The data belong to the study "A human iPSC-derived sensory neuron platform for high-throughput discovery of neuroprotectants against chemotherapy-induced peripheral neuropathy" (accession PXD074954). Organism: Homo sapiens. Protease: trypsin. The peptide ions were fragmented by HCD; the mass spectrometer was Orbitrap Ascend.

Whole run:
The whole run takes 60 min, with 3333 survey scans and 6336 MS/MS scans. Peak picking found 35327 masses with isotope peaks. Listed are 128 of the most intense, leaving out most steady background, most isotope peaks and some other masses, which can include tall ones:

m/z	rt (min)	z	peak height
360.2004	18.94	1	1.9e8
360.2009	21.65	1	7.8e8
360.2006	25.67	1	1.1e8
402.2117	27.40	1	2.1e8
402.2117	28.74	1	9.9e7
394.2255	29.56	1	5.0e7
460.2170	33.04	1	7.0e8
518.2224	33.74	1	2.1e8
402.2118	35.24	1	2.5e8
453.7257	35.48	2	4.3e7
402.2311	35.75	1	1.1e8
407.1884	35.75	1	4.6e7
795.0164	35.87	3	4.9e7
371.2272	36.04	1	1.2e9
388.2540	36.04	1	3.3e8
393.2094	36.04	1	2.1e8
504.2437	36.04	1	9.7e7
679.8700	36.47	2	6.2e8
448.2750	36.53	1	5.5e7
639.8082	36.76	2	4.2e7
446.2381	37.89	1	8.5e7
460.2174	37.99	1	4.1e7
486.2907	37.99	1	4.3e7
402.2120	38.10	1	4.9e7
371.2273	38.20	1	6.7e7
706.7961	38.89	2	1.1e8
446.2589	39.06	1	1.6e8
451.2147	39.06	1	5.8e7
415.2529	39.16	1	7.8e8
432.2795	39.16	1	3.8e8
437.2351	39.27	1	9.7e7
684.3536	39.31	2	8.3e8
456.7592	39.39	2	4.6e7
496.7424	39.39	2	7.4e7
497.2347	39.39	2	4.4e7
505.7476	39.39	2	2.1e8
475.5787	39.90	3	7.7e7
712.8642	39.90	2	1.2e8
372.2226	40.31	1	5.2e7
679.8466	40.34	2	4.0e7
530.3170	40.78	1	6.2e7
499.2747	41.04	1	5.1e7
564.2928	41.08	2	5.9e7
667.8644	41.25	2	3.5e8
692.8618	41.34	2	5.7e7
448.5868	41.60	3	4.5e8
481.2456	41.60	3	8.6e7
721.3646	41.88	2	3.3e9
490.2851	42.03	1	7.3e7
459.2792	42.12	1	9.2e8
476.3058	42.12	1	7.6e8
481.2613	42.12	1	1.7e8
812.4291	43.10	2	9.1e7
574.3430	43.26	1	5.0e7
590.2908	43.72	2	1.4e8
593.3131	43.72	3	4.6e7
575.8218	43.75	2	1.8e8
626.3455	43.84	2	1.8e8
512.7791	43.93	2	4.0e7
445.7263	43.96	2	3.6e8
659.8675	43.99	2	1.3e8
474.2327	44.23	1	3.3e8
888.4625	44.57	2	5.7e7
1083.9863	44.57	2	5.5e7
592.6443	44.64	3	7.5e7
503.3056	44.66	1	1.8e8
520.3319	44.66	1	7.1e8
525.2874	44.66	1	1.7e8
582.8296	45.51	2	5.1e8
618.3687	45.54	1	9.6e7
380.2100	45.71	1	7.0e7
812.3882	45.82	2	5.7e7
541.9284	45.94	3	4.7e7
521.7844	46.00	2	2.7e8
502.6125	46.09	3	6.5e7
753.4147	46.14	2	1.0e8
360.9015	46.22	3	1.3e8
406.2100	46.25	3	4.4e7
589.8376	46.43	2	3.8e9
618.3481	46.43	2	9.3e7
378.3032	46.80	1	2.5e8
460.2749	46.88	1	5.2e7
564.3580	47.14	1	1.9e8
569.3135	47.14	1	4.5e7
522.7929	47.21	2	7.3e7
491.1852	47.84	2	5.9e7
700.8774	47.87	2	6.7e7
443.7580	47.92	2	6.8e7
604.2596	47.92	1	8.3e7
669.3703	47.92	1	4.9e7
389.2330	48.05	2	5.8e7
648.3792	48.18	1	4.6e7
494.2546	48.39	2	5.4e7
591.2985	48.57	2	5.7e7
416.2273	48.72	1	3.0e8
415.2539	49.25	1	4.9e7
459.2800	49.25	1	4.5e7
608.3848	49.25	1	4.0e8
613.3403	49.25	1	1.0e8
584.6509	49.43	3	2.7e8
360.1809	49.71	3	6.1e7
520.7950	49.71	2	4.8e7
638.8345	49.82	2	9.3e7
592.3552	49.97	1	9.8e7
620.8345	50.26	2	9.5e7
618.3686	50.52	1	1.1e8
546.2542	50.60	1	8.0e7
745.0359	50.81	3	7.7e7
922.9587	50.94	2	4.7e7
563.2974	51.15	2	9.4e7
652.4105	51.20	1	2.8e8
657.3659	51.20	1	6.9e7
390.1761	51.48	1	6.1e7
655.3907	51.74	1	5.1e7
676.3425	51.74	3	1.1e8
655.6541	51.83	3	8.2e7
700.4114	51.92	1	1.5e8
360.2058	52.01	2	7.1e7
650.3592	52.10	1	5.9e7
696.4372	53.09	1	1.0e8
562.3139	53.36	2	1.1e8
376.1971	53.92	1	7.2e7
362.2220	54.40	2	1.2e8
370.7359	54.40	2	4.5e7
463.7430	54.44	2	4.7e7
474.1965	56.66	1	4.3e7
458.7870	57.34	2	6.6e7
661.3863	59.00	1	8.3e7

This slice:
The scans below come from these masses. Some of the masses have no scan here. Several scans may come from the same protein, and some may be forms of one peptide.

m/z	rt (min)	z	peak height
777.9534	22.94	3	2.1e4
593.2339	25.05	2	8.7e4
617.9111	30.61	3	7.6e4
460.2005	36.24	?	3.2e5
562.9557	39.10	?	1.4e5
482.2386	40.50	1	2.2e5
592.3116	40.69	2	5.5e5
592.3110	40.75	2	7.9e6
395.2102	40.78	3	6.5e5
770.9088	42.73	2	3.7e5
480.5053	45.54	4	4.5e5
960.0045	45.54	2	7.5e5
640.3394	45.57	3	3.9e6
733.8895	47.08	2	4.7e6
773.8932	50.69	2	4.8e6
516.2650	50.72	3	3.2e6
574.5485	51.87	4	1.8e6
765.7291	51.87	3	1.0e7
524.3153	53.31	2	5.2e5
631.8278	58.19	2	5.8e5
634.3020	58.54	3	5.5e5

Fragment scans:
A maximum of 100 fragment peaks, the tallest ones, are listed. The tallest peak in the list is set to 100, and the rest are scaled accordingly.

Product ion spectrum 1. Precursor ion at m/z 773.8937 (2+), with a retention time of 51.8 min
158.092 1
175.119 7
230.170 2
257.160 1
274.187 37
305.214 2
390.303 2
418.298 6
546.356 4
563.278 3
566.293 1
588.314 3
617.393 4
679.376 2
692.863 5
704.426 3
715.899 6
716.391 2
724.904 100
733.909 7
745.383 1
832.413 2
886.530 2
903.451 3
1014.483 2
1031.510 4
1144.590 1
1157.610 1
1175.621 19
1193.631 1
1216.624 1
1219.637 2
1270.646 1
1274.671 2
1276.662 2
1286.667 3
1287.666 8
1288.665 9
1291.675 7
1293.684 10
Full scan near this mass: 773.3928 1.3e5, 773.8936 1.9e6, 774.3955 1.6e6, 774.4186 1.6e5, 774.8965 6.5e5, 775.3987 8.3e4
Explained peaks: [(175.119, "y1 +R"), (274.187, "y2 +V"), (563.278, "y5 +SSD"), (418.298, "b1 +(tmtpro)-L"), (546.356, "b2 +Q"), (617.393, "b3 +A"), (704.426, "b4 +S"), (158.092, "y1-NH3"), (257.160, "y2-NH3"), (745.383, "y7-H3PO4"), (832.413, "y8-H3PO4"), (903.451, "y9-H3PO4"), (1031.510, "y10-H3PO4"), (886.530, "b6-H3PO4"), (1175.621, "b9-H3PO4"), (390.303, "a1"), (724.904, "p-H3PO4^2"), (305.214, "cleaved tag")]
Leading candidate: (tmtpro)-LQASLS(ph)SSDVR (probable, 95%)
Source protein: Protein Shroom2 (SHROOM2, Q13796)

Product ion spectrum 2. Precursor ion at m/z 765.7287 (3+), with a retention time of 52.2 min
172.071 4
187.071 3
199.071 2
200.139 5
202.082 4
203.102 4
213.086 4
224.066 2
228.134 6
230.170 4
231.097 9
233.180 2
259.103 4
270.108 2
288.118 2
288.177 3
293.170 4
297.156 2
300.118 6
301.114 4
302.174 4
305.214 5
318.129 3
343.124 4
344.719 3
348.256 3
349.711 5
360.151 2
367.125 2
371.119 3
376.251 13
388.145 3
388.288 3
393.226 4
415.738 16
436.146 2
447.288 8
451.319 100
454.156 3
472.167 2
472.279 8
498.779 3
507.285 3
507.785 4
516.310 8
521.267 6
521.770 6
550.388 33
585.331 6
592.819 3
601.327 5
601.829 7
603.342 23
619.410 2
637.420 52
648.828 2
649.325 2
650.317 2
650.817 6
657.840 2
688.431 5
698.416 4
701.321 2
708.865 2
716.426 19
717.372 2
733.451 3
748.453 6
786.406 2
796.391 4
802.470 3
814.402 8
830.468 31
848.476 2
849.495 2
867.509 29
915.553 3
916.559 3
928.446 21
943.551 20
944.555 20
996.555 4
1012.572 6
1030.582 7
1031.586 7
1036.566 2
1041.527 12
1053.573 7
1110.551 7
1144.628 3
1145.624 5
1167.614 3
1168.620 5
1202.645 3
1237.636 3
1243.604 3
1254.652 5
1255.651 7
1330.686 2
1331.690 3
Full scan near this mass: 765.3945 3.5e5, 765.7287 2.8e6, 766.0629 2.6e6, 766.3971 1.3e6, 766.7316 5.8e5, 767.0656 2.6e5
Explained peaks: [(451.319, "y1 +K(tmtpro)"), (550.388, "y2 +V"), (637.420, "y3 +S"), (867.509, "y5 +TE"), (996.555, "y6 +E"), (498.779, "y6^2"), (1053.573, "y7 +G"), (1167.614, "y8 +N"), (1254.652, "y9 +S"), (376.251, "b1 +(tmtpro)-A"), (447.288, "b2 +A"), (701.321, "b4 +S(ph)S"), (814.402, "b5 +L"), (928.446, "b6 +N"), (1041.527, "b7 +L"), (619.410, "y3-H2O"), (748.453, "y4-H2O"), (849.495, "y5-H2O"), (516.310, "b3-H3PO4"), (603.342, "b4-H3PO4"), (716.426, "b5-H3PO4"), (796.391, "b5-H2O"), (830.468, "b6-H3PO4"), (943.551, "b7-H3PO4"), (1030.582, "b8-H3PO4"), (1110.551, "b8-H2O"), (1144.628, "b9-H3PO4"), (1330.686, "b11-H3PO4"), (348.256, "a1"), (786.406, "a5"), (172.071, "int NG"), (187.071, "int GE"), (200.139, "int LN-CO"), (202.082, "int SN"), (203.102, "int ET-CO"), (213.086, "int ET-H2O"), (228.134, "int LN"), (231.097, "int ET"), (259.103, "int SNG"), (270.108, "int GET-H2O"), (288.118, "int GET"), (300.118, "int TES-H2O"), (301.114, "int NGE"), (318.129, "int TES"), (388.145, "int SNGE"), (305.214, "cleaved tag"), (944.555, "b7-H3PO4 iso1"), (1031.586, "b8-H3PO4 iso1"), (1168.620, "y8 iso1"), (1255.651, "y9 iso1"), (1331.690, "b11-H3PO4 iso1")]
Leading candidate: (tmtpro)-AAS(ph)SLNLSNGETESVK(tmtpro) (probable, 90%); or (tmtpro)-AASS(ph)LNLSNGETESVK(tmtpro) (unlikely, 5%)
The peaks do not settle the modification site.
Source protein: Mitogen-activated protein kinase kinase kinase kinase 4 (MAP4K4, O95819)

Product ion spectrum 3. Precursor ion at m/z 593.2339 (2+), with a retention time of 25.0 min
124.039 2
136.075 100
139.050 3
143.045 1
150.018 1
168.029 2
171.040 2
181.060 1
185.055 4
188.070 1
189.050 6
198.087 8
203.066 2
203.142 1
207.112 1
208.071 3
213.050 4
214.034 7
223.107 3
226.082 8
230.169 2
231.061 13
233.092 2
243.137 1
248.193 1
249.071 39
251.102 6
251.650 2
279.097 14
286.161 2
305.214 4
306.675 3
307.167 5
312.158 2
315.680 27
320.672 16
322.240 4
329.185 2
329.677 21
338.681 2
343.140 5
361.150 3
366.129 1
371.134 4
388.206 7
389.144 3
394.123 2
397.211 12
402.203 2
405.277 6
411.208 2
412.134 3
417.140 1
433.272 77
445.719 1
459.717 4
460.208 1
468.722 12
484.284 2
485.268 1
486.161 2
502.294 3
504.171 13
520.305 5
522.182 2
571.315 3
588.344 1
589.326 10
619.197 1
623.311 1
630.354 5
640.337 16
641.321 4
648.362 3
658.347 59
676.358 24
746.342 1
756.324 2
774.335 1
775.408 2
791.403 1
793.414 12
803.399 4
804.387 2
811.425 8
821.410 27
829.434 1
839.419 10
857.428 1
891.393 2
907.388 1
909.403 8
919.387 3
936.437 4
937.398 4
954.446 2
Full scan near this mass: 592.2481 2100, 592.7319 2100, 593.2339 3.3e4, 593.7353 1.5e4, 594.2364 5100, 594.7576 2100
Explained peaks: [(249.071, "y2 +DD"), (412.134, "y3 +Y"), (433.272, "b1 +(tmtpro)-Q"), (520.305, "b2 +S"), (774.335, "b4 +S(ph)S"), (937.398, "b5 +Y"), (231.061, "y2-H2O"), (394.123, "y3-H2O"), (502.294, "b2-H2O"), (589.326, "b3-H3PO4"), (676.358, "b4-H3PO4"), (756.324, "b4-H2O"), (839.419, "b5-H3PO4"), (919.387, "b5-H2O"), (954.446, "b6-H3PO4"), (405.277, "a1"), (746.342, "a4"), (909.403, "a5"), (223.107, "int SY-CO"), (233.092, "int SY-H2O"), (251.102, "int SY"), (279.097, "int YD"), (366.129, "int SYD"), (136.075, "Imm-Y"), (305.214, "cleaved tag")]
Leading candidate: (tmtpro)-QSS(ph)SYDD (probable, 90%); or (tmtpro)-QSSS(ph)YDD (unlikely, 5%)
The peaks do not settle the modification site.
Source protein: RalBP1-associated Eps domain-containing protein 1 (REPS1, Q96D71)

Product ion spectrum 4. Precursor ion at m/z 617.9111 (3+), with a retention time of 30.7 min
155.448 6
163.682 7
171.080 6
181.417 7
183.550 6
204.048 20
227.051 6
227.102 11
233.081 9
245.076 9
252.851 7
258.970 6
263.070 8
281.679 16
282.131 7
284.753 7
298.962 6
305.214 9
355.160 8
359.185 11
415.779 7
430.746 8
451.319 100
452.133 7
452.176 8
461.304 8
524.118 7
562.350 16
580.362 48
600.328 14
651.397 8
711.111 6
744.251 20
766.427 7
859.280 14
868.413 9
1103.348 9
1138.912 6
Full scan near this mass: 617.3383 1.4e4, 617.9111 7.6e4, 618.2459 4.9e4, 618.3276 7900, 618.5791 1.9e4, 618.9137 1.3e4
Explained peaks: no ion series assigned
Leading candidate: no peptide assigned

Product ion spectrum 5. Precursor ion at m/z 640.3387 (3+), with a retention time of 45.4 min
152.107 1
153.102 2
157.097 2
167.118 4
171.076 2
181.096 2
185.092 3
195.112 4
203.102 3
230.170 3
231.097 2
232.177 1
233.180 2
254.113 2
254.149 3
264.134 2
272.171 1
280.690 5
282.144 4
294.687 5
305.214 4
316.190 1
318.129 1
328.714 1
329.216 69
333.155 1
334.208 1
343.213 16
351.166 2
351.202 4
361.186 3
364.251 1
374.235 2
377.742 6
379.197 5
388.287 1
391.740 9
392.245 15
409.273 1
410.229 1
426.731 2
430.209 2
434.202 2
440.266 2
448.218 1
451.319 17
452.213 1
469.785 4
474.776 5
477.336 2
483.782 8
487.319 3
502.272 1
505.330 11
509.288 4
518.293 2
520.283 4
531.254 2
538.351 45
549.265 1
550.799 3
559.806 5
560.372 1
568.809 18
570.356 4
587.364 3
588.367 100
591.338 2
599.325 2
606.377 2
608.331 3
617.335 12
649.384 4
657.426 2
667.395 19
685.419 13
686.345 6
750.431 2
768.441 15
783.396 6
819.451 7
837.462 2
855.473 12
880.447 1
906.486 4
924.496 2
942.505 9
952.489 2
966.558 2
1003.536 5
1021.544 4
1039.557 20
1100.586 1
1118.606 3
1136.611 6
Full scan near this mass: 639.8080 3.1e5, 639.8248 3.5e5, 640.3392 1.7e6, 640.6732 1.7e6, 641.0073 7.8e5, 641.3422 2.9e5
Explained peaks: [(451.319, "y1 +K(tmtpro)"), (538.351, "y2 +S"), (667.395, "y3 +E"), (768.441, "y4 +T"), (855.473, "y5 +S"), (942.505, "y6 +S"), (1039.557, "y7 +P"), (520.283, "y7^2"), (1136.611, "y8 +P"), (568.809, "y8^2"), (617.335, "y9^2 +P"), (392.245, "b1 +(tmtpro)-S"), (505.330, "b2 +L"), (686.345, "b3 +T(ph)"), (783.396, "b4 +P"), (880.447, "b5 +P"), (649.384, "y3-H2O"), (750.431, "y4-H2O"), (837.462, "y5-H2O"), (924.496, "y6-H2O"), (1021.544, "y7-H2O"), (1118.606, "y8-H2O"), (559.806, "y8-H2O^2"), (608.331, "y9-H2O^2"), (487.319, "b2-H2O"), (588.367, "b3-H3PO4"), (685.419, "b4-H3PO4"), (966.558, "b7-H3PO4"), (364.251, "a1"), (477.336, "a2"), (157.097, "int PS-CO"), (167.118, "int PP-CO"), (185.092, "int PS"), (195.112, "int PP"), (203.102, "int TE-CO"), (231.097, "int TE"), (264.134, "int PPS-H2O"), (282.144, "int PPS"), (318.129, "int STE"), (379.197, "int PPPS"), (305.214, "cleaved tag")]
Leading candidate: (tmtpro)-SLT(ph)PPPSSTESK(tmtpro) (confident, 99%)
Source protein: Transcription factor 20 (TCF20, Q9UGU0)

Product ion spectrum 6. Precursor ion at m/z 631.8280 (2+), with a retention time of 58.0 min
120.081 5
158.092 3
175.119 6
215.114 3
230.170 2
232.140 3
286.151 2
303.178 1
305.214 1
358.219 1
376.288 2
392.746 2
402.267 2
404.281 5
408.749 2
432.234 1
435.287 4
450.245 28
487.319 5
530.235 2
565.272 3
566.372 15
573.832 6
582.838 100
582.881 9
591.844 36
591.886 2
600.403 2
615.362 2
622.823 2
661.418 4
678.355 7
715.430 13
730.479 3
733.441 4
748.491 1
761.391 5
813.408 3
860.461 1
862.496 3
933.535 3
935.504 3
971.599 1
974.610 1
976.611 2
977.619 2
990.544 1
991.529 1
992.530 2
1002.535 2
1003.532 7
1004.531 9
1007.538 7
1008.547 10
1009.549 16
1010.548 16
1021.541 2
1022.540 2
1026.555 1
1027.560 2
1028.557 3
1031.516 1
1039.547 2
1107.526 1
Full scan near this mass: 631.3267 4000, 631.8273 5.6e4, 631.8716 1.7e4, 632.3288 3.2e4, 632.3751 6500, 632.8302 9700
Explained peaks: [(175.119, "y1 +R"), (232.140, "y2 +G"), (303.178, "y3 +A"), (450.245, "y4 +F"), (565.272, "y5 +D"), (678.355, "y6 +I"), (404.281, "b1 +(tmtpro)-V"), (813.408, "b4 +T(ph)ID"), (1031.516, "b6 +FA"), (158.092, "y1-NH3"), (215.114, "y2-NH3"), (286.151, "y3-NH3"), (432.234, "y4-H2O"), (761.391, "y7-H3PO4"), (487.319, "b2-H3PO4"), (600.403, "b3-H3PO4"), (715.430, "b4-H3PO4"), (862.496, "b5-H3PO4"), (933.535, "b6-H3PO4"), (376.288, "a1"), (582.838, "p-H3PO4^2"), (622.823, "p-H2O^2"), (120.081, "Imm-F"), (305.214, "cleaved tag")]
Leading candidate: (tmtpro)-VT(ph)IDFAGR (confident, 99%)
Source protein: Activating signal cointegrator 1 (TRIP4, Q15650)

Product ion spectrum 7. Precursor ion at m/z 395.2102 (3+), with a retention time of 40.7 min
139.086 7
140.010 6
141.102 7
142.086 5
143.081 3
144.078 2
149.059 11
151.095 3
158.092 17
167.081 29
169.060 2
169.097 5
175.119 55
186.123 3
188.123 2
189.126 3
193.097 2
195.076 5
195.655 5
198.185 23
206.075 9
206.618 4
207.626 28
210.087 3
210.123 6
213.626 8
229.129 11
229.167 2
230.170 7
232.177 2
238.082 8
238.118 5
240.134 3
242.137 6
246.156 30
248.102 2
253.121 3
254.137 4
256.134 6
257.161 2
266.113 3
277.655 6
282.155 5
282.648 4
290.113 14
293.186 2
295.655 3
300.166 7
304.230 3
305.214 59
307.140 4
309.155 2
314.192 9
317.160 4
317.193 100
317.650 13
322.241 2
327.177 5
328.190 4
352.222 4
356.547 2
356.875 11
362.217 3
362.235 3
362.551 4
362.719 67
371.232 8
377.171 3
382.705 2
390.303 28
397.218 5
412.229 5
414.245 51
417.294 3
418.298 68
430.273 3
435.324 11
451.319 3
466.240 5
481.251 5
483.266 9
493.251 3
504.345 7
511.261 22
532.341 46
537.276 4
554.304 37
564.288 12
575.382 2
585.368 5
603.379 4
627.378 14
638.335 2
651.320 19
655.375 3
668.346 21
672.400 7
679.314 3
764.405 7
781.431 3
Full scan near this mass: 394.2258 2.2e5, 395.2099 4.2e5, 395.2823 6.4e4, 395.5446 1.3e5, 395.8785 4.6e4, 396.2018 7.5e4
Explained peaks: [(175.119, "y1 +R"), (246.156, "y2 +A"), (317.193, "y3 +A"), (414.245, "y4 +P"), (207.626, "y4^2"), (418.298, "b1 +(tmtpro)-L"), (532.341, "b2 +N"), (603.379, "b3 +A"), (158.092, "y1-NH3"), (229.129, "y2-NH3"), (300.166, "y3-NH3"), (397.218, "y4-NH3"), (483.266, "y5-H3PO4"), (242.137, "y5-H3PO4^2"), (554.304, "y6-H3PO4"), (277.655, "y6-H3PO4^2"), (668.346, "y7-H3PO4"), (585.368, "b3-H2O"), (672.400, "b4-H3PO4"), (390.303, "a1"), (504.345, "a2"), (575.382, "a3"), (362.551, "p-H3PO4^3"), (141.102, "int PA-CO"), (143.081, "int AA"), (169.097, "int PA"), (240.134, "int PAA"), (305.214, "cleaved tag")]
Leading candidate: (tmtpro)-LNAS(ph)PAAR (confident, 99%)
Source protein: Transcription factor 20 (TCF20, Q9UGU0)

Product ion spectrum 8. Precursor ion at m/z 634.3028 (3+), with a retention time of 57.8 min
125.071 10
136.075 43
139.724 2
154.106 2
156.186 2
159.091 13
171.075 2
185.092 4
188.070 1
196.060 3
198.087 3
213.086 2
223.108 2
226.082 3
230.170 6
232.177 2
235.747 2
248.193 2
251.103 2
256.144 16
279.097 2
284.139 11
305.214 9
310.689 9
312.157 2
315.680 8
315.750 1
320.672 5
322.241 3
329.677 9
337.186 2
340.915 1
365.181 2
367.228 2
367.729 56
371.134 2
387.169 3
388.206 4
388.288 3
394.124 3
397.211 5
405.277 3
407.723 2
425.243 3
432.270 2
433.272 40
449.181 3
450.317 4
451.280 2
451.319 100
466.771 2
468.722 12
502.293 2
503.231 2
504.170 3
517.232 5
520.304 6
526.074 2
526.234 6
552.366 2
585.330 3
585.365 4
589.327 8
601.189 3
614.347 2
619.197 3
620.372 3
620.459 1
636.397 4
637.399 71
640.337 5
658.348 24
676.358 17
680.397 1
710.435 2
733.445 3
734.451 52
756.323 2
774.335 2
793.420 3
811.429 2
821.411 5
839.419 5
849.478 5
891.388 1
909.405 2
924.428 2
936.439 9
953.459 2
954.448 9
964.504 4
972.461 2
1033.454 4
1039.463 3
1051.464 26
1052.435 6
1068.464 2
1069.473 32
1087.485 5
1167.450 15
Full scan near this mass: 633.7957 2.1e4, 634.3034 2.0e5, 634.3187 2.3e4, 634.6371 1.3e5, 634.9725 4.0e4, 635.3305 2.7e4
Compared with scan 3, this peptide measures about 715.43 Da heavier. Recurring here: scan 3's b1, b2 and b4. Shifted by that mass: that scan's y2 to 964.504 (y5 here).
Explained peaks: [(451.319, "y1 +K(tmtpro)"), (637.399, "y2 +W"), (734.451, "y3 +P"), (367.729, "y3^2"), (849.478, "y4 +D"), (425.243, "y4^2"), (964.504, "y5 +D"), (433.272, "b1 +(tmtpro)-Q"), (520.304, "b2 +S"), (774.335, "b4 +S(ph)S"), (1167.450, "b7 +YDD"), (620.372, "y2-NH3"), (310.689, "y2-NH3^2"), (502.293, "b2-H2O"), (589.327, "b3-H3PO4"), (676.358, "b4-H3PO4"), (756.323, "b4-H2O"), (839.419, "b5-H3PO4"), (954.448, "b6-H3PO4"), (1069.473, "b7-H3PO4"), (405.277, "a1"), (185.092, "int DP-CO"), (213.086, "int DP"), (223.108, "int SY-CO"), (251.103, "int SY"), (256.144, "int PW-CO"), (279.097, "int YD"), (284.139, "int PW"), (394.124, "int YDD"), (136.075, "Imm-Y"), (159.091, "Imm-W"), (305.214, "cleaved tag")]
Leading candidate: (tmtpro)-QSS(ph)SYDDPWK(tmtpro) (likely, 80%); or (tmtpro)-QSSS(ph)YDDPWK(tmtpro) (unlikely, 15%)
The peaks do not settle the modification site.
Source protein: RalBP1-associated Eps domain-containing protein 1 (REPS1, Q96D71)

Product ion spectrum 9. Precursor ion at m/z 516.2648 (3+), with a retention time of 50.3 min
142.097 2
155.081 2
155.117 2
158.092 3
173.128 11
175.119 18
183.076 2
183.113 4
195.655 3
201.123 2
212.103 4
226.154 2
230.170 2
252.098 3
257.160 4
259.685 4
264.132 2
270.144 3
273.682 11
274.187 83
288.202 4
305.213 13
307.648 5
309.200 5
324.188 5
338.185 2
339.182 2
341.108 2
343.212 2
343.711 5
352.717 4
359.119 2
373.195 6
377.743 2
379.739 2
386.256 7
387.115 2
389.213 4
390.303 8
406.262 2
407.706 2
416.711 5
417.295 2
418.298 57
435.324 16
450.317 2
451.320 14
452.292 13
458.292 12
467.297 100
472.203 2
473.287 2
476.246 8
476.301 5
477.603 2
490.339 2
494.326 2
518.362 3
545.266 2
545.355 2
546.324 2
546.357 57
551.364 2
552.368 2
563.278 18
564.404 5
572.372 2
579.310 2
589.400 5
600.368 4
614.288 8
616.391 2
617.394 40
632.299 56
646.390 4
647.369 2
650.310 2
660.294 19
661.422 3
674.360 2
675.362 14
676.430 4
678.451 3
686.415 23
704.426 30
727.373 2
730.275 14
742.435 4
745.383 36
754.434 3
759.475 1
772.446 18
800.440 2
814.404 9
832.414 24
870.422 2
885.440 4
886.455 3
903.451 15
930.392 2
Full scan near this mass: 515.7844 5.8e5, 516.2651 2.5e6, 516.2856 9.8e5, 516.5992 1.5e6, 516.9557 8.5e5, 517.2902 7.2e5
Same neutral mass as scan 1, in a different charge state. Recurring here: scan 1's b1, b2, b3, b4, y1, y2 and y5.
Explained peaks: [(175.119, "y1 +R"), (274.187, "y2 +V"), (389.213, "y3 +D"), (476.246, "y4 +S"), (563.278, "y5 +S"), (730.275, "y6 +S(ph)"), (930.392, "y8 +SL"), (418.298, "b1 +(tmtpro)-L"), (546.357, "b2 +Q"), (617.394, "b3 +A"), (704.426, "b4 +S"), (158.092, "y1-NH3"), (257.160, "y2-NH3"), (545.266, "y5-H2O"), (632.299, "y6-H3PO4"), (745.383, "y7-H3PO4"), (373.195, "y7-H3PO4^2"), (832.414, "y8-H3PO4"), (416.711, "y8-H3PO4^2"), (903.451, "y9-H3PO4"), (600.368, "b3-NH3"), (686.415, "b4-H2O"), (390.303, "a1"), (518.362, "a2"), (589.400, "a3"), (676.430, "a4"), (173.128, "int SL-CO"), (183.113, "int SL-H2O"), (201.123, "int SL"), (305.213, "cleaved tag")]
Leading candidate: (tmtpro)-LQASLS(ph)SSDVR (confident, 98%)
Source protein: Protein Shroom2 (SHROOM2, Q13796)

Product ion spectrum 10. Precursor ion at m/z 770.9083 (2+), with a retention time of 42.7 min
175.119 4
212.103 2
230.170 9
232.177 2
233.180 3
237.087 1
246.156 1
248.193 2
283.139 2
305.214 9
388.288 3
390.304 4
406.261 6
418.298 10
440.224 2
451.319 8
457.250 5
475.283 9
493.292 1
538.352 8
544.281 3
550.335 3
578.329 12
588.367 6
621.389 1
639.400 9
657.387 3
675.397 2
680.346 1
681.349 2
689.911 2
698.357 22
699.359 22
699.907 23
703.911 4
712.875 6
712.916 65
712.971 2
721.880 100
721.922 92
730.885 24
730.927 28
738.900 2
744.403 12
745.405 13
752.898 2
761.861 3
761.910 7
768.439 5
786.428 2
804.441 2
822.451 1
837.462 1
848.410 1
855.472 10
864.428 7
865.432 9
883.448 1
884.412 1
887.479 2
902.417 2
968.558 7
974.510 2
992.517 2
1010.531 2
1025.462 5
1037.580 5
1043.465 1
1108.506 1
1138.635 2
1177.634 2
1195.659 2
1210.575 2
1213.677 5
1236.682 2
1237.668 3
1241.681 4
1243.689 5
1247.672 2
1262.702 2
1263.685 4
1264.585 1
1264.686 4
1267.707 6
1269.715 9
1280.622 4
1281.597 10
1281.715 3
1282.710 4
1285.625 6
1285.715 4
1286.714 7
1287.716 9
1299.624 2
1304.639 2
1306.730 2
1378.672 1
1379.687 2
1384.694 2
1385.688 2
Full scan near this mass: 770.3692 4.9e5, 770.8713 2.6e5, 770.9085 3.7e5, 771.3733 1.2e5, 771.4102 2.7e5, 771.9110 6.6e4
Explained peaks: [(451.319, "y1 +K(tmtpro)"), (538.352, "y2 +S"), (639.400, "y3 +T"), (768.439, "y4 +E"), (855.472, "y5 +S"), (968.558, "y6 +L"), (406.261, "b1 +(tmtpro)-T"), (902.417, "b5"), (621.389, "y3-H2O"), (837.462, "y5-H2O"), (1037.580, "y7-H3PO4"), (475.283, "b2-H3PO4"), (588.367, "b3-H3PO4"), (675.397, "b4-H3PO4"), (804.441, "b5-H3PO4"), (884.412, "b5-H2O"), (992.517, "b7-H3PO4"), (721.922, "p-H3PO4^2"), (305.214, "cleaved tag")]
Leading candidate: (tmtpro)-TS(ph)LSETSK(tmtpro) (confident, 98%)
Source protein: Probable ubiquitin carboxyl-terminal hydrolase MINDY-4 (MINDY4, Q4G0A6)

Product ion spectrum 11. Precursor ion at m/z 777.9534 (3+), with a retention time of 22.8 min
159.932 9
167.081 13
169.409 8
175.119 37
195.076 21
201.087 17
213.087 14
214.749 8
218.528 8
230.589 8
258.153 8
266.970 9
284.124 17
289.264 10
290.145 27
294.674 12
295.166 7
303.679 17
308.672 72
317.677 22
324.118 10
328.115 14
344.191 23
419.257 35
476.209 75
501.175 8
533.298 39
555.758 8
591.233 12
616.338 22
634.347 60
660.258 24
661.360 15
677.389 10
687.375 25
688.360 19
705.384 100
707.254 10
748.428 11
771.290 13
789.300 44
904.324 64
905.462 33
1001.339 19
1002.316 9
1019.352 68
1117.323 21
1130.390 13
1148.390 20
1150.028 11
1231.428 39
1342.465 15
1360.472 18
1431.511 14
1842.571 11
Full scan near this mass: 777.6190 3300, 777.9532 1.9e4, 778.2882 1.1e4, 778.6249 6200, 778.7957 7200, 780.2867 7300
Explained peaks: [(175.119, "y1 +R"), (290.145, "y2 +D"), (476.209, "y4 +GE"), (591.233, "y5 +D"), (1117.323, "y9"), (419.257, "b1 +(tmtpro)-N"), (533.298, "b2 +N"), (634.347, "b3 +T"), (705.384, "b4 +A"), (905.462, "b6 +AE"), (660.258, "y6-H3PO4"), (789.300, "y7-H3PO4"), (904.324, "y8-H3PO4"), (1019.352, "y9-H3PO4"), (1148.390, "y10-H3PO4"), (616.338, "b3-H2O"), (687.375, "b4-H2O"), (688.360, "b4-NH3"), (677.389, "a4"), (201.087, "int AE")]
Leading candidate: (tmtpro)-NNTAAET(ph)EDDES(ph)DGEDR (confident, 99%)
Source protein: Nipped-B-like protein (NIPBL, Q6KC79)

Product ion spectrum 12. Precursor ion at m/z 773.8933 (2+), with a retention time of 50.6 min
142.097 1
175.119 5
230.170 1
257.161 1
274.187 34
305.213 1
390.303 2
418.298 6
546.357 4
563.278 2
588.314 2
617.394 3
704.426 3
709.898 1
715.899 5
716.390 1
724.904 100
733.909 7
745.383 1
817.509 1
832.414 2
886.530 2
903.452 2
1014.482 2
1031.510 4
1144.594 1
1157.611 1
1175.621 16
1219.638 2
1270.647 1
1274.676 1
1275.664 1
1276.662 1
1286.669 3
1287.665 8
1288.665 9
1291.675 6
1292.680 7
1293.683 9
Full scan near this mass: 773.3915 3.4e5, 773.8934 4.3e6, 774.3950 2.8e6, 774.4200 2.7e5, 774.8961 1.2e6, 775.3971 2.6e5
Same neutral mass as scan 9, at another charge and at about the same time. The peaks in common include that scan's b1, b2, b3, b4, y1, y2 and y5.
Explained peaks: [(175.119, "y1 +R"), (274.187, "y2 +V"), (563.278, "y5 +SSD"), (418.298, "b1 +(tmtpro)-L"), (546.357, "b2 +Q"), (617.394, "b3 +A"), (704.426, "b4 +S"), (817.509, "b5 +L"), (257.161, "y2-NH3"), (745.383, "y7-H3PO4"), (832.414, "y8-H3PO4"), (903.452, "y9-H3PO4"), (1031.510, "y10-H3PO4"), (886.530, "b6-H3PO4"), (1175.621, "b9-H3PO4"), (390.303, "a1"), (724.904, "p-H3PO4^2"), (305.213, "cleaved tag")]
Leading candidate: (tmtpro)-LQASLS(ph)SSDVR (probable, 95%)
Source protein: Protein Shroom2 (SHROOM2, Q13796)

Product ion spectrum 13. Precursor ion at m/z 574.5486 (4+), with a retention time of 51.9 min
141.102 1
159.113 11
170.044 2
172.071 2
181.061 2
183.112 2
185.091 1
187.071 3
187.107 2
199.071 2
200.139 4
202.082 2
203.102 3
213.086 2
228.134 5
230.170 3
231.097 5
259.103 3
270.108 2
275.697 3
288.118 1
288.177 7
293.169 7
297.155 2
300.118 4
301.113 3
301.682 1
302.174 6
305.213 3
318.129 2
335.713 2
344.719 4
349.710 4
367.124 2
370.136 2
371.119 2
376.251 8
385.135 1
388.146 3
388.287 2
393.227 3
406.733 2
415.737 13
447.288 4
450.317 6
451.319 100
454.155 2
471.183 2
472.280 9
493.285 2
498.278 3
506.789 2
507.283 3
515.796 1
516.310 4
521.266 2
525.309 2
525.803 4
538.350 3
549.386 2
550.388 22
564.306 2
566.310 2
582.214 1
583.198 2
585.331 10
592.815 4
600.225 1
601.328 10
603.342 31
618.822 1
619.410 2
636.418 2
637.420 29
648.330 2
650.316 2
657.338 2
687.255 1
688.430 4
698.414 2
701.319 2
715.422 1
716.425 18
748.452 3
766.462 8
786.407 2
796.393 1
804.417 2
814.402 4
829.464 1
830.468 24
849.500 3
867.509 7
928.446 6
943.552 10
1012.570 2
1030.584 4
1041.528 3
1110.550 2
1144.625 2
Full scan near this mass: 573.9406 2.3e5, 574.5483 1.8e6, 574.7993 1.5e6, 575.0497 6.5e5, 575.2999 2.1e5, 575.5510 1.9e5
The same neutral mass as scan 2, at another charge and at about the same time. Shared peaks include that scan's b4, b5, b6, b7, y1, y2, y3 and y5.
Explained peaks: [(451.319, "y1 +K(tmtpro)"), (550.388, "y2 +V"), (275.697, "y2^2"), (637.420, "y3 +S"), (766.462, "y4 +E"), (867.509, "y5 +T"), (376.251, "b1 +(tmtpro)-A"), (447.288, "b2 +A"), (701.319, "b4 +S(ph)S"), (814.402, "b5 +L"), (928.446, "b6 +N"), (1041.528, "b7 +L"), (619.410, "y3-H2O"), (748.452, "y4-H2O"), (849.500, "y5-H2O"), (618.822, "y9-H2O^2"), (516.310, "b3-H3PO4"), (603.342, "b4-H3PO4"), (716.425, "b5-H3PO4"), (796.393, "b5-H2O"), (830.468, "b6-H3PO4"), (943.552, "b7-H3PO4"), (1030.584, "b8-H3PO4"), (1110.550, "b8-H2O"), (1144.625, "b9-H3PO4"), (786.407, "a5"), (159.113, "int SV-CO"), (172.071, "int NG"), (187.071, "int GE"), (187.107, "int SV"), (200.139, "int LN-CO"), (202.082, "int SN"), (203.102, "int ET-CO"), (213.086, "int ET-H2O"), (228.134, "int LN"), (231.097, "int ET"), (259.103, "int SNG"), (270.108, "int GET-H2O"), (288.118, "int GET"), (300.118, "int TES-H2O"), (301.113, "int NGE"), (318.129, "int TES"), (388.146, "int SNGE"), (305.213, "cleaved tag")]
Leading candidate: (tmtpro)-AAS(ph)SLNLSNGETESVK(tmtpro) (probable, 90%); or (tmtpro)-AASS(ph)LNLSNGETESVK(tmtpro) (unlikely, 10%)
The peaks do not settle the modification site.
Source protein: Mitogen-activated protein kinase kinase kinase kinase 4 (MAP4K4, O95819)

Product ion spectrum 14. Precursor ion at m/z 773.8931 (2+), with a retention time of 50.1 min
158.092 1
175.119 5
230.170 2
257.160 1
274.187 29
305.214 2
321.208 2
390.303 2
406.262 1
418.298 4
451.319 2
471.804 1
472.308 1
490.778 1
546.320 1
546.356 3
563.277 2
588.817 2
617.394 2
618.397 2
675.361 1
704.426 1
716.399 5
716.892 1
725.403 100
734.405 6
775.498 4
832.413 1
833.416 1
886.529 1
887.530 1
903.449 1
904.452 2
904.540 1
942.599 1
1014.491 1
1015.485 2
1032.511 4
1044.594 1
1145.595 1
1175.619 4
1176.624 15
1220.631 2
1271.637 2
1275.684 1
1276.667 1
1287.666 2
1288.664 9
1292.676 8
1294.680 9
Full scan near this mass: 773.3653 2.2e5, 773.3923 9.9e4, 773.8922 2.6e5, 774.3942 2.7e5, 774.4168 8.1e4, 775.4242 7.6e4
The same precursor as scan 12. The peaks in common include that scan's b1, b2, b3, b4, y1, y2 and y5.
Explained peaks: [(175.119, "y1 +R"), (274.187, "y2 +V"), (563.277, "y5 +SSD"), (418.298, "b1 +(tmtpro)-L"), (546.356, "b2 +Q"), (617.394, "b3 +A"), (704.426, "b4 +S"), (158.092, "y1-NH3"), (257.160, "y2-NH3"), (832.413, "y8-H3PO4"), (903.449, "y9-H3PO4"), (886.529, "b6-H3PO4"), (1175.619, "b9-H3PO4"), (390.303, "a1"), (305.214, "cleaved tag")]
Leading candidate: (tmtpro)-LQASLS(ph)SSDVR (possible, 60%); or (tmtpro)-LQASLSSS(ph)DVR (unlikely, 20%); or (tmtpro)-LQASLSS(ph)SDVR (unlikely, 15%)
The peaks do not settle the modification site.
Source protein: Protein Shroom2 (SHROOM2, Q13796)

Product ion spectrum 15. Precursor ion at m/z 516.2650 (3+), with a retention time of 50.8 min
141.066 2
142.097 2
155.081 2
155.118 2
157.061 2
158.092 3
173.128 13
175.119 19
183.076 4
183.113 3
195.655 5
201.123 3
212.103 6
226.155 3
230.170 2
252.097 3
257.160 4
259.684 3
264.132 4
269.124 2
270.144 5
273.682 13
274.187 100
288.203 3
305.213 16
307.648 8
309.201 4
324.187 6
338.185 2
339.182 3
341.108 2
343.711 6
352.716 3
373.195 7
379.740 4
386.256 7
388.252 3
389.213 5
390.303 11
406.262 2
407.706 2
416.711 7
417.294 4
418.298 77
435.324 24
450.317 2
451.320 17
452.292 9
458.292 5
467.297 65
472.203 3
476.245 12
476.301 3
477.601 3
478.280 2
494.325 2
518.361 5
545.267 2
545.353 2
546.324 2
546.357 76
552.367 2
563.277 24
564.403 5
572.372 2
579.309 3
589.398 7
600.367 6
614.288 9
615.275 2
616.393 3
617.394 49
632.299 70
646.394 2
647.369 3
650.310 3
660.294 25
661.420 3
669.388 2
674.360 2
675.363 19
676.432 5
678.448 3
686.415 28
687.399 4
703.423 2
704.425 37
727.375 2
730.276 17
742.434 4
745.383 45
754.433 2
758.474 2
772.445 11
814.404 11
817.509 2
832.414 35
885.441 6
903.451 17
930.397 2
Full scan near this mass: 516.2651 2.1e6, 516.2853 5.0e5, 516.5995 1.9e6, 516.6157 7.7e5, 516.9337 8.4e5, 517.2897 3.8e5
Same neutral mass as scan 1, in a different charge state. The peaks in common include that scan's b1, b2, b3, b4, y1, y2 and y5.
Explained peaks: [(175.119, "y1 +R"), (274.187, "y2 +V"), (389.213, "y3 +D"), (476.245, "y4 +S"), (563.277, "y5 +S"), (730.276, "y6 +S(ph)"), (930.397, "y8 +SL"), (418.298, "b1 +(tmtpro)-L"), (546.357, "b2 +Q"), (617.394, "b3 +A"), (704.425, "b4 +S"), (817.509, "b5 +L"), (158.092, "y1-NH3"), (257.160, "y2-NH3"), (545.267, "y5-H2O"), (632.299, "y6-H3PO4"), (745.383, "y7-H3PO4"), (373.195, "y7-H3PO4^2"), (832.414, "y8-H3PO4"), (416.711, "y8-H3PO4^2"), (903.451, "y9-H3PO4"), (600.367, "b3-NH3"), (686.415, "b4-H2O"), (687.399, "b4-NH3"), (390.303, "a1"), (518.361, "a2"), (589.398, "a3"), (676.432, "a4"), (173.128, "int SL-CO"), (183.113, "int SL-H2O"), (201.123, "int SL"), (305.213, "cleaved tag")]
Leading candidate: (tmtpro)-LQASLS(ph)SSDVR (confident, 98%)
Source protein: Protein Shroom2 (SHROOM2, Q13796)

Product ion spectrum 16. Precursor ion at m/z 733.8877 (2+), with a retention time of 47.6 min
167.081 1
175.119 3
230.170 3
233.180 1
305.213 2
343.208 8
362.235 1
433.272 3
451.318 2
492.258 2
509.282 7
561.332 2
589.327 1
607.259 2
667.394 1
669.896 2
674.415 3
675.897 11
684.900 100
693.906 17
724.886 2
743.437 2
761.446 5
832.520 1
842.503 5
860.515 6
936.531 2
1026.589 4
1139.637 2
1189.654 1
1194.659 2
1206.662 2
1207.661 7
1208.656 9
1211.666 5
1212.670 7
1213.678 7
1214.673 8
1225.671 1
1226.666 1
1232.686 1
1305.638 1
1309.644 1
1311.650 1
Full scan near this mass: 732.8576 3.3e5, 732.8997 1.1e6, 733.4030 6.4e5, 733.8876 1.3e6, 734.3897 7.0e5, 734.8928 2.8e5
Explained peaks: [(175.119, "y1 +R"), (343.208, "y3 +PA"), (607.259, "y5 +PS(ph)"), (362.235, "b1 +(tmtpro)-G"), (433.272, "b2 +A"), (561.332, "b3 +Q"), (674.415, "b4 +L"), (761.446, "b5 +S"), (860.515, "b6 +V"), (509.282, "y5-H3PO4"), (936.531, "y9-H3PO4"), (743.437, "b5-H2O"), (842.503, "b6-H2O"), (1026.589, "b8-H3PO4"), (832.520, "a6"), (684.900, "p-H3PO4^2"), (724.886, "p-H2O^2"), (305.213, "cleaved tag")]
Leading candidate: (tmtpro)-GAQLSVPS(ph)PAR (confident, 99%)
Source protein: GAS2-like protein 1 (GAS2L1, Q99501)

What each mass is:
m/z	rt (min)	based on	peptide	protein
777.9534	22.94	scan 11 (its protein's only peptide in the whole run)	(tmtpro)-NNTAAET(ph)EDDES(ph)DGEDR	NIPBL (rests on one peptide)
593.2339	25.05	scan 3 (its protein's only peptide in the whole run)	(tmtpro)-QSS(ph)SYDD (site uncertain)	REPS1 (rests on one peptide)
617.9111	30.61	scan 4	unknown	-
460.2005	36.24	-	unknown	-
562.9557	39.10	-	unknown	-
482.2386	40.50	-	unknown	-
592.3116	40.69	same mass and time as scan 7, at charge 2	(tmtpro)-LNAS(ph)PAAR	TCF20
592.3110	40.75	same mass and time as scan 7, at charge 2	(tmtpro)-LNAS(ph)PAAR	TCF20
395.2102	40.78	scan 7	(tmtpro)-LNAS(ph)PAAR	TCF20
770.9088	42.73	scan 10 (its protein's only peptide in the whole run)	(tmtpro)-TS(ph)LSETSK(tmtpro)	MINDY4 (rests on one peptide)
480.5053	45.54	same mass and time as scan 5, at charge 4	(tmtpro)-SLT(ph)PPPSSTESK(tmtpro)	TCF20
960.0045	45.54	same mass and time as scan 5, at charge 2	(tmtpro)-SLT(ph)PPPSSTESK(tmtpro)	TCF20
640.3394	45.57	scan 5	(tmtpro)-SLT(ph)PPPSSTESK(tmtpro)	TCF20
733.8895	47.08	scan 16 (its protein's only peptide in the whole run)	(tmtpro)-GAQLSVPS(ph)PAR	GAS2L1 (rests on one peptide)
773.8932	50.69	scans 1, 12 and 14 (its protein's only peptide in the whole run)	(tmtpro)-LQASLS(ph)SSDVR	SHROOM2 (rests on one peptide)
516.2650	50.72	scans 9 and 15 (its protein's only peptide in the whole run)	(tmtpro)-LQASLS(ph)SSDVR	SHROOM2 (rests on one peptide)
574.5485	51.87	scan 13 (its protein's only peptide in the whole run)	(tmtpro)-AAS(ph)SLNLSNGETESVK(tmtpro) (site uncertain)	MAP4K4 (rests on one peptide)
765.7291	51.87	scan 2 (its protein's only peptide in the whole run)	(tmtpro)-AAS(ph)SLNLSNGETESVK(tmtpro) (site uncertain)	MAP4K4 (rests on one peptide)
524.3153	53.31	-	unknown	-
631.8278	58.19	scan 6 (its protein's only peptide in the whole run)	(tmtpro)-VT(ph)IDFAGR	TRIP4 (rests on one peptide)
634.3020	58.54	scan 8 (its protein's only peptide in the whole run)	(tmtpro)-QSS(ph)SYDDPWK(tmtpro) (site uncertain)	REPS1 (rests on one peptide)

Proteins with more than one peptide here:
- Scans 3 and 8: 2 peptides of RalBP1-associated Eps domain-containing protein 1 (REPS1, Q96D71). These scans cover residues 271-280 of its 796 residues.
- Scans 5 and 7: 2 peptides of Transcription factor 20 (TCF20, Q9UGU0). These scans cover residues 571-578 and 1669-1680 of its 1960 residues.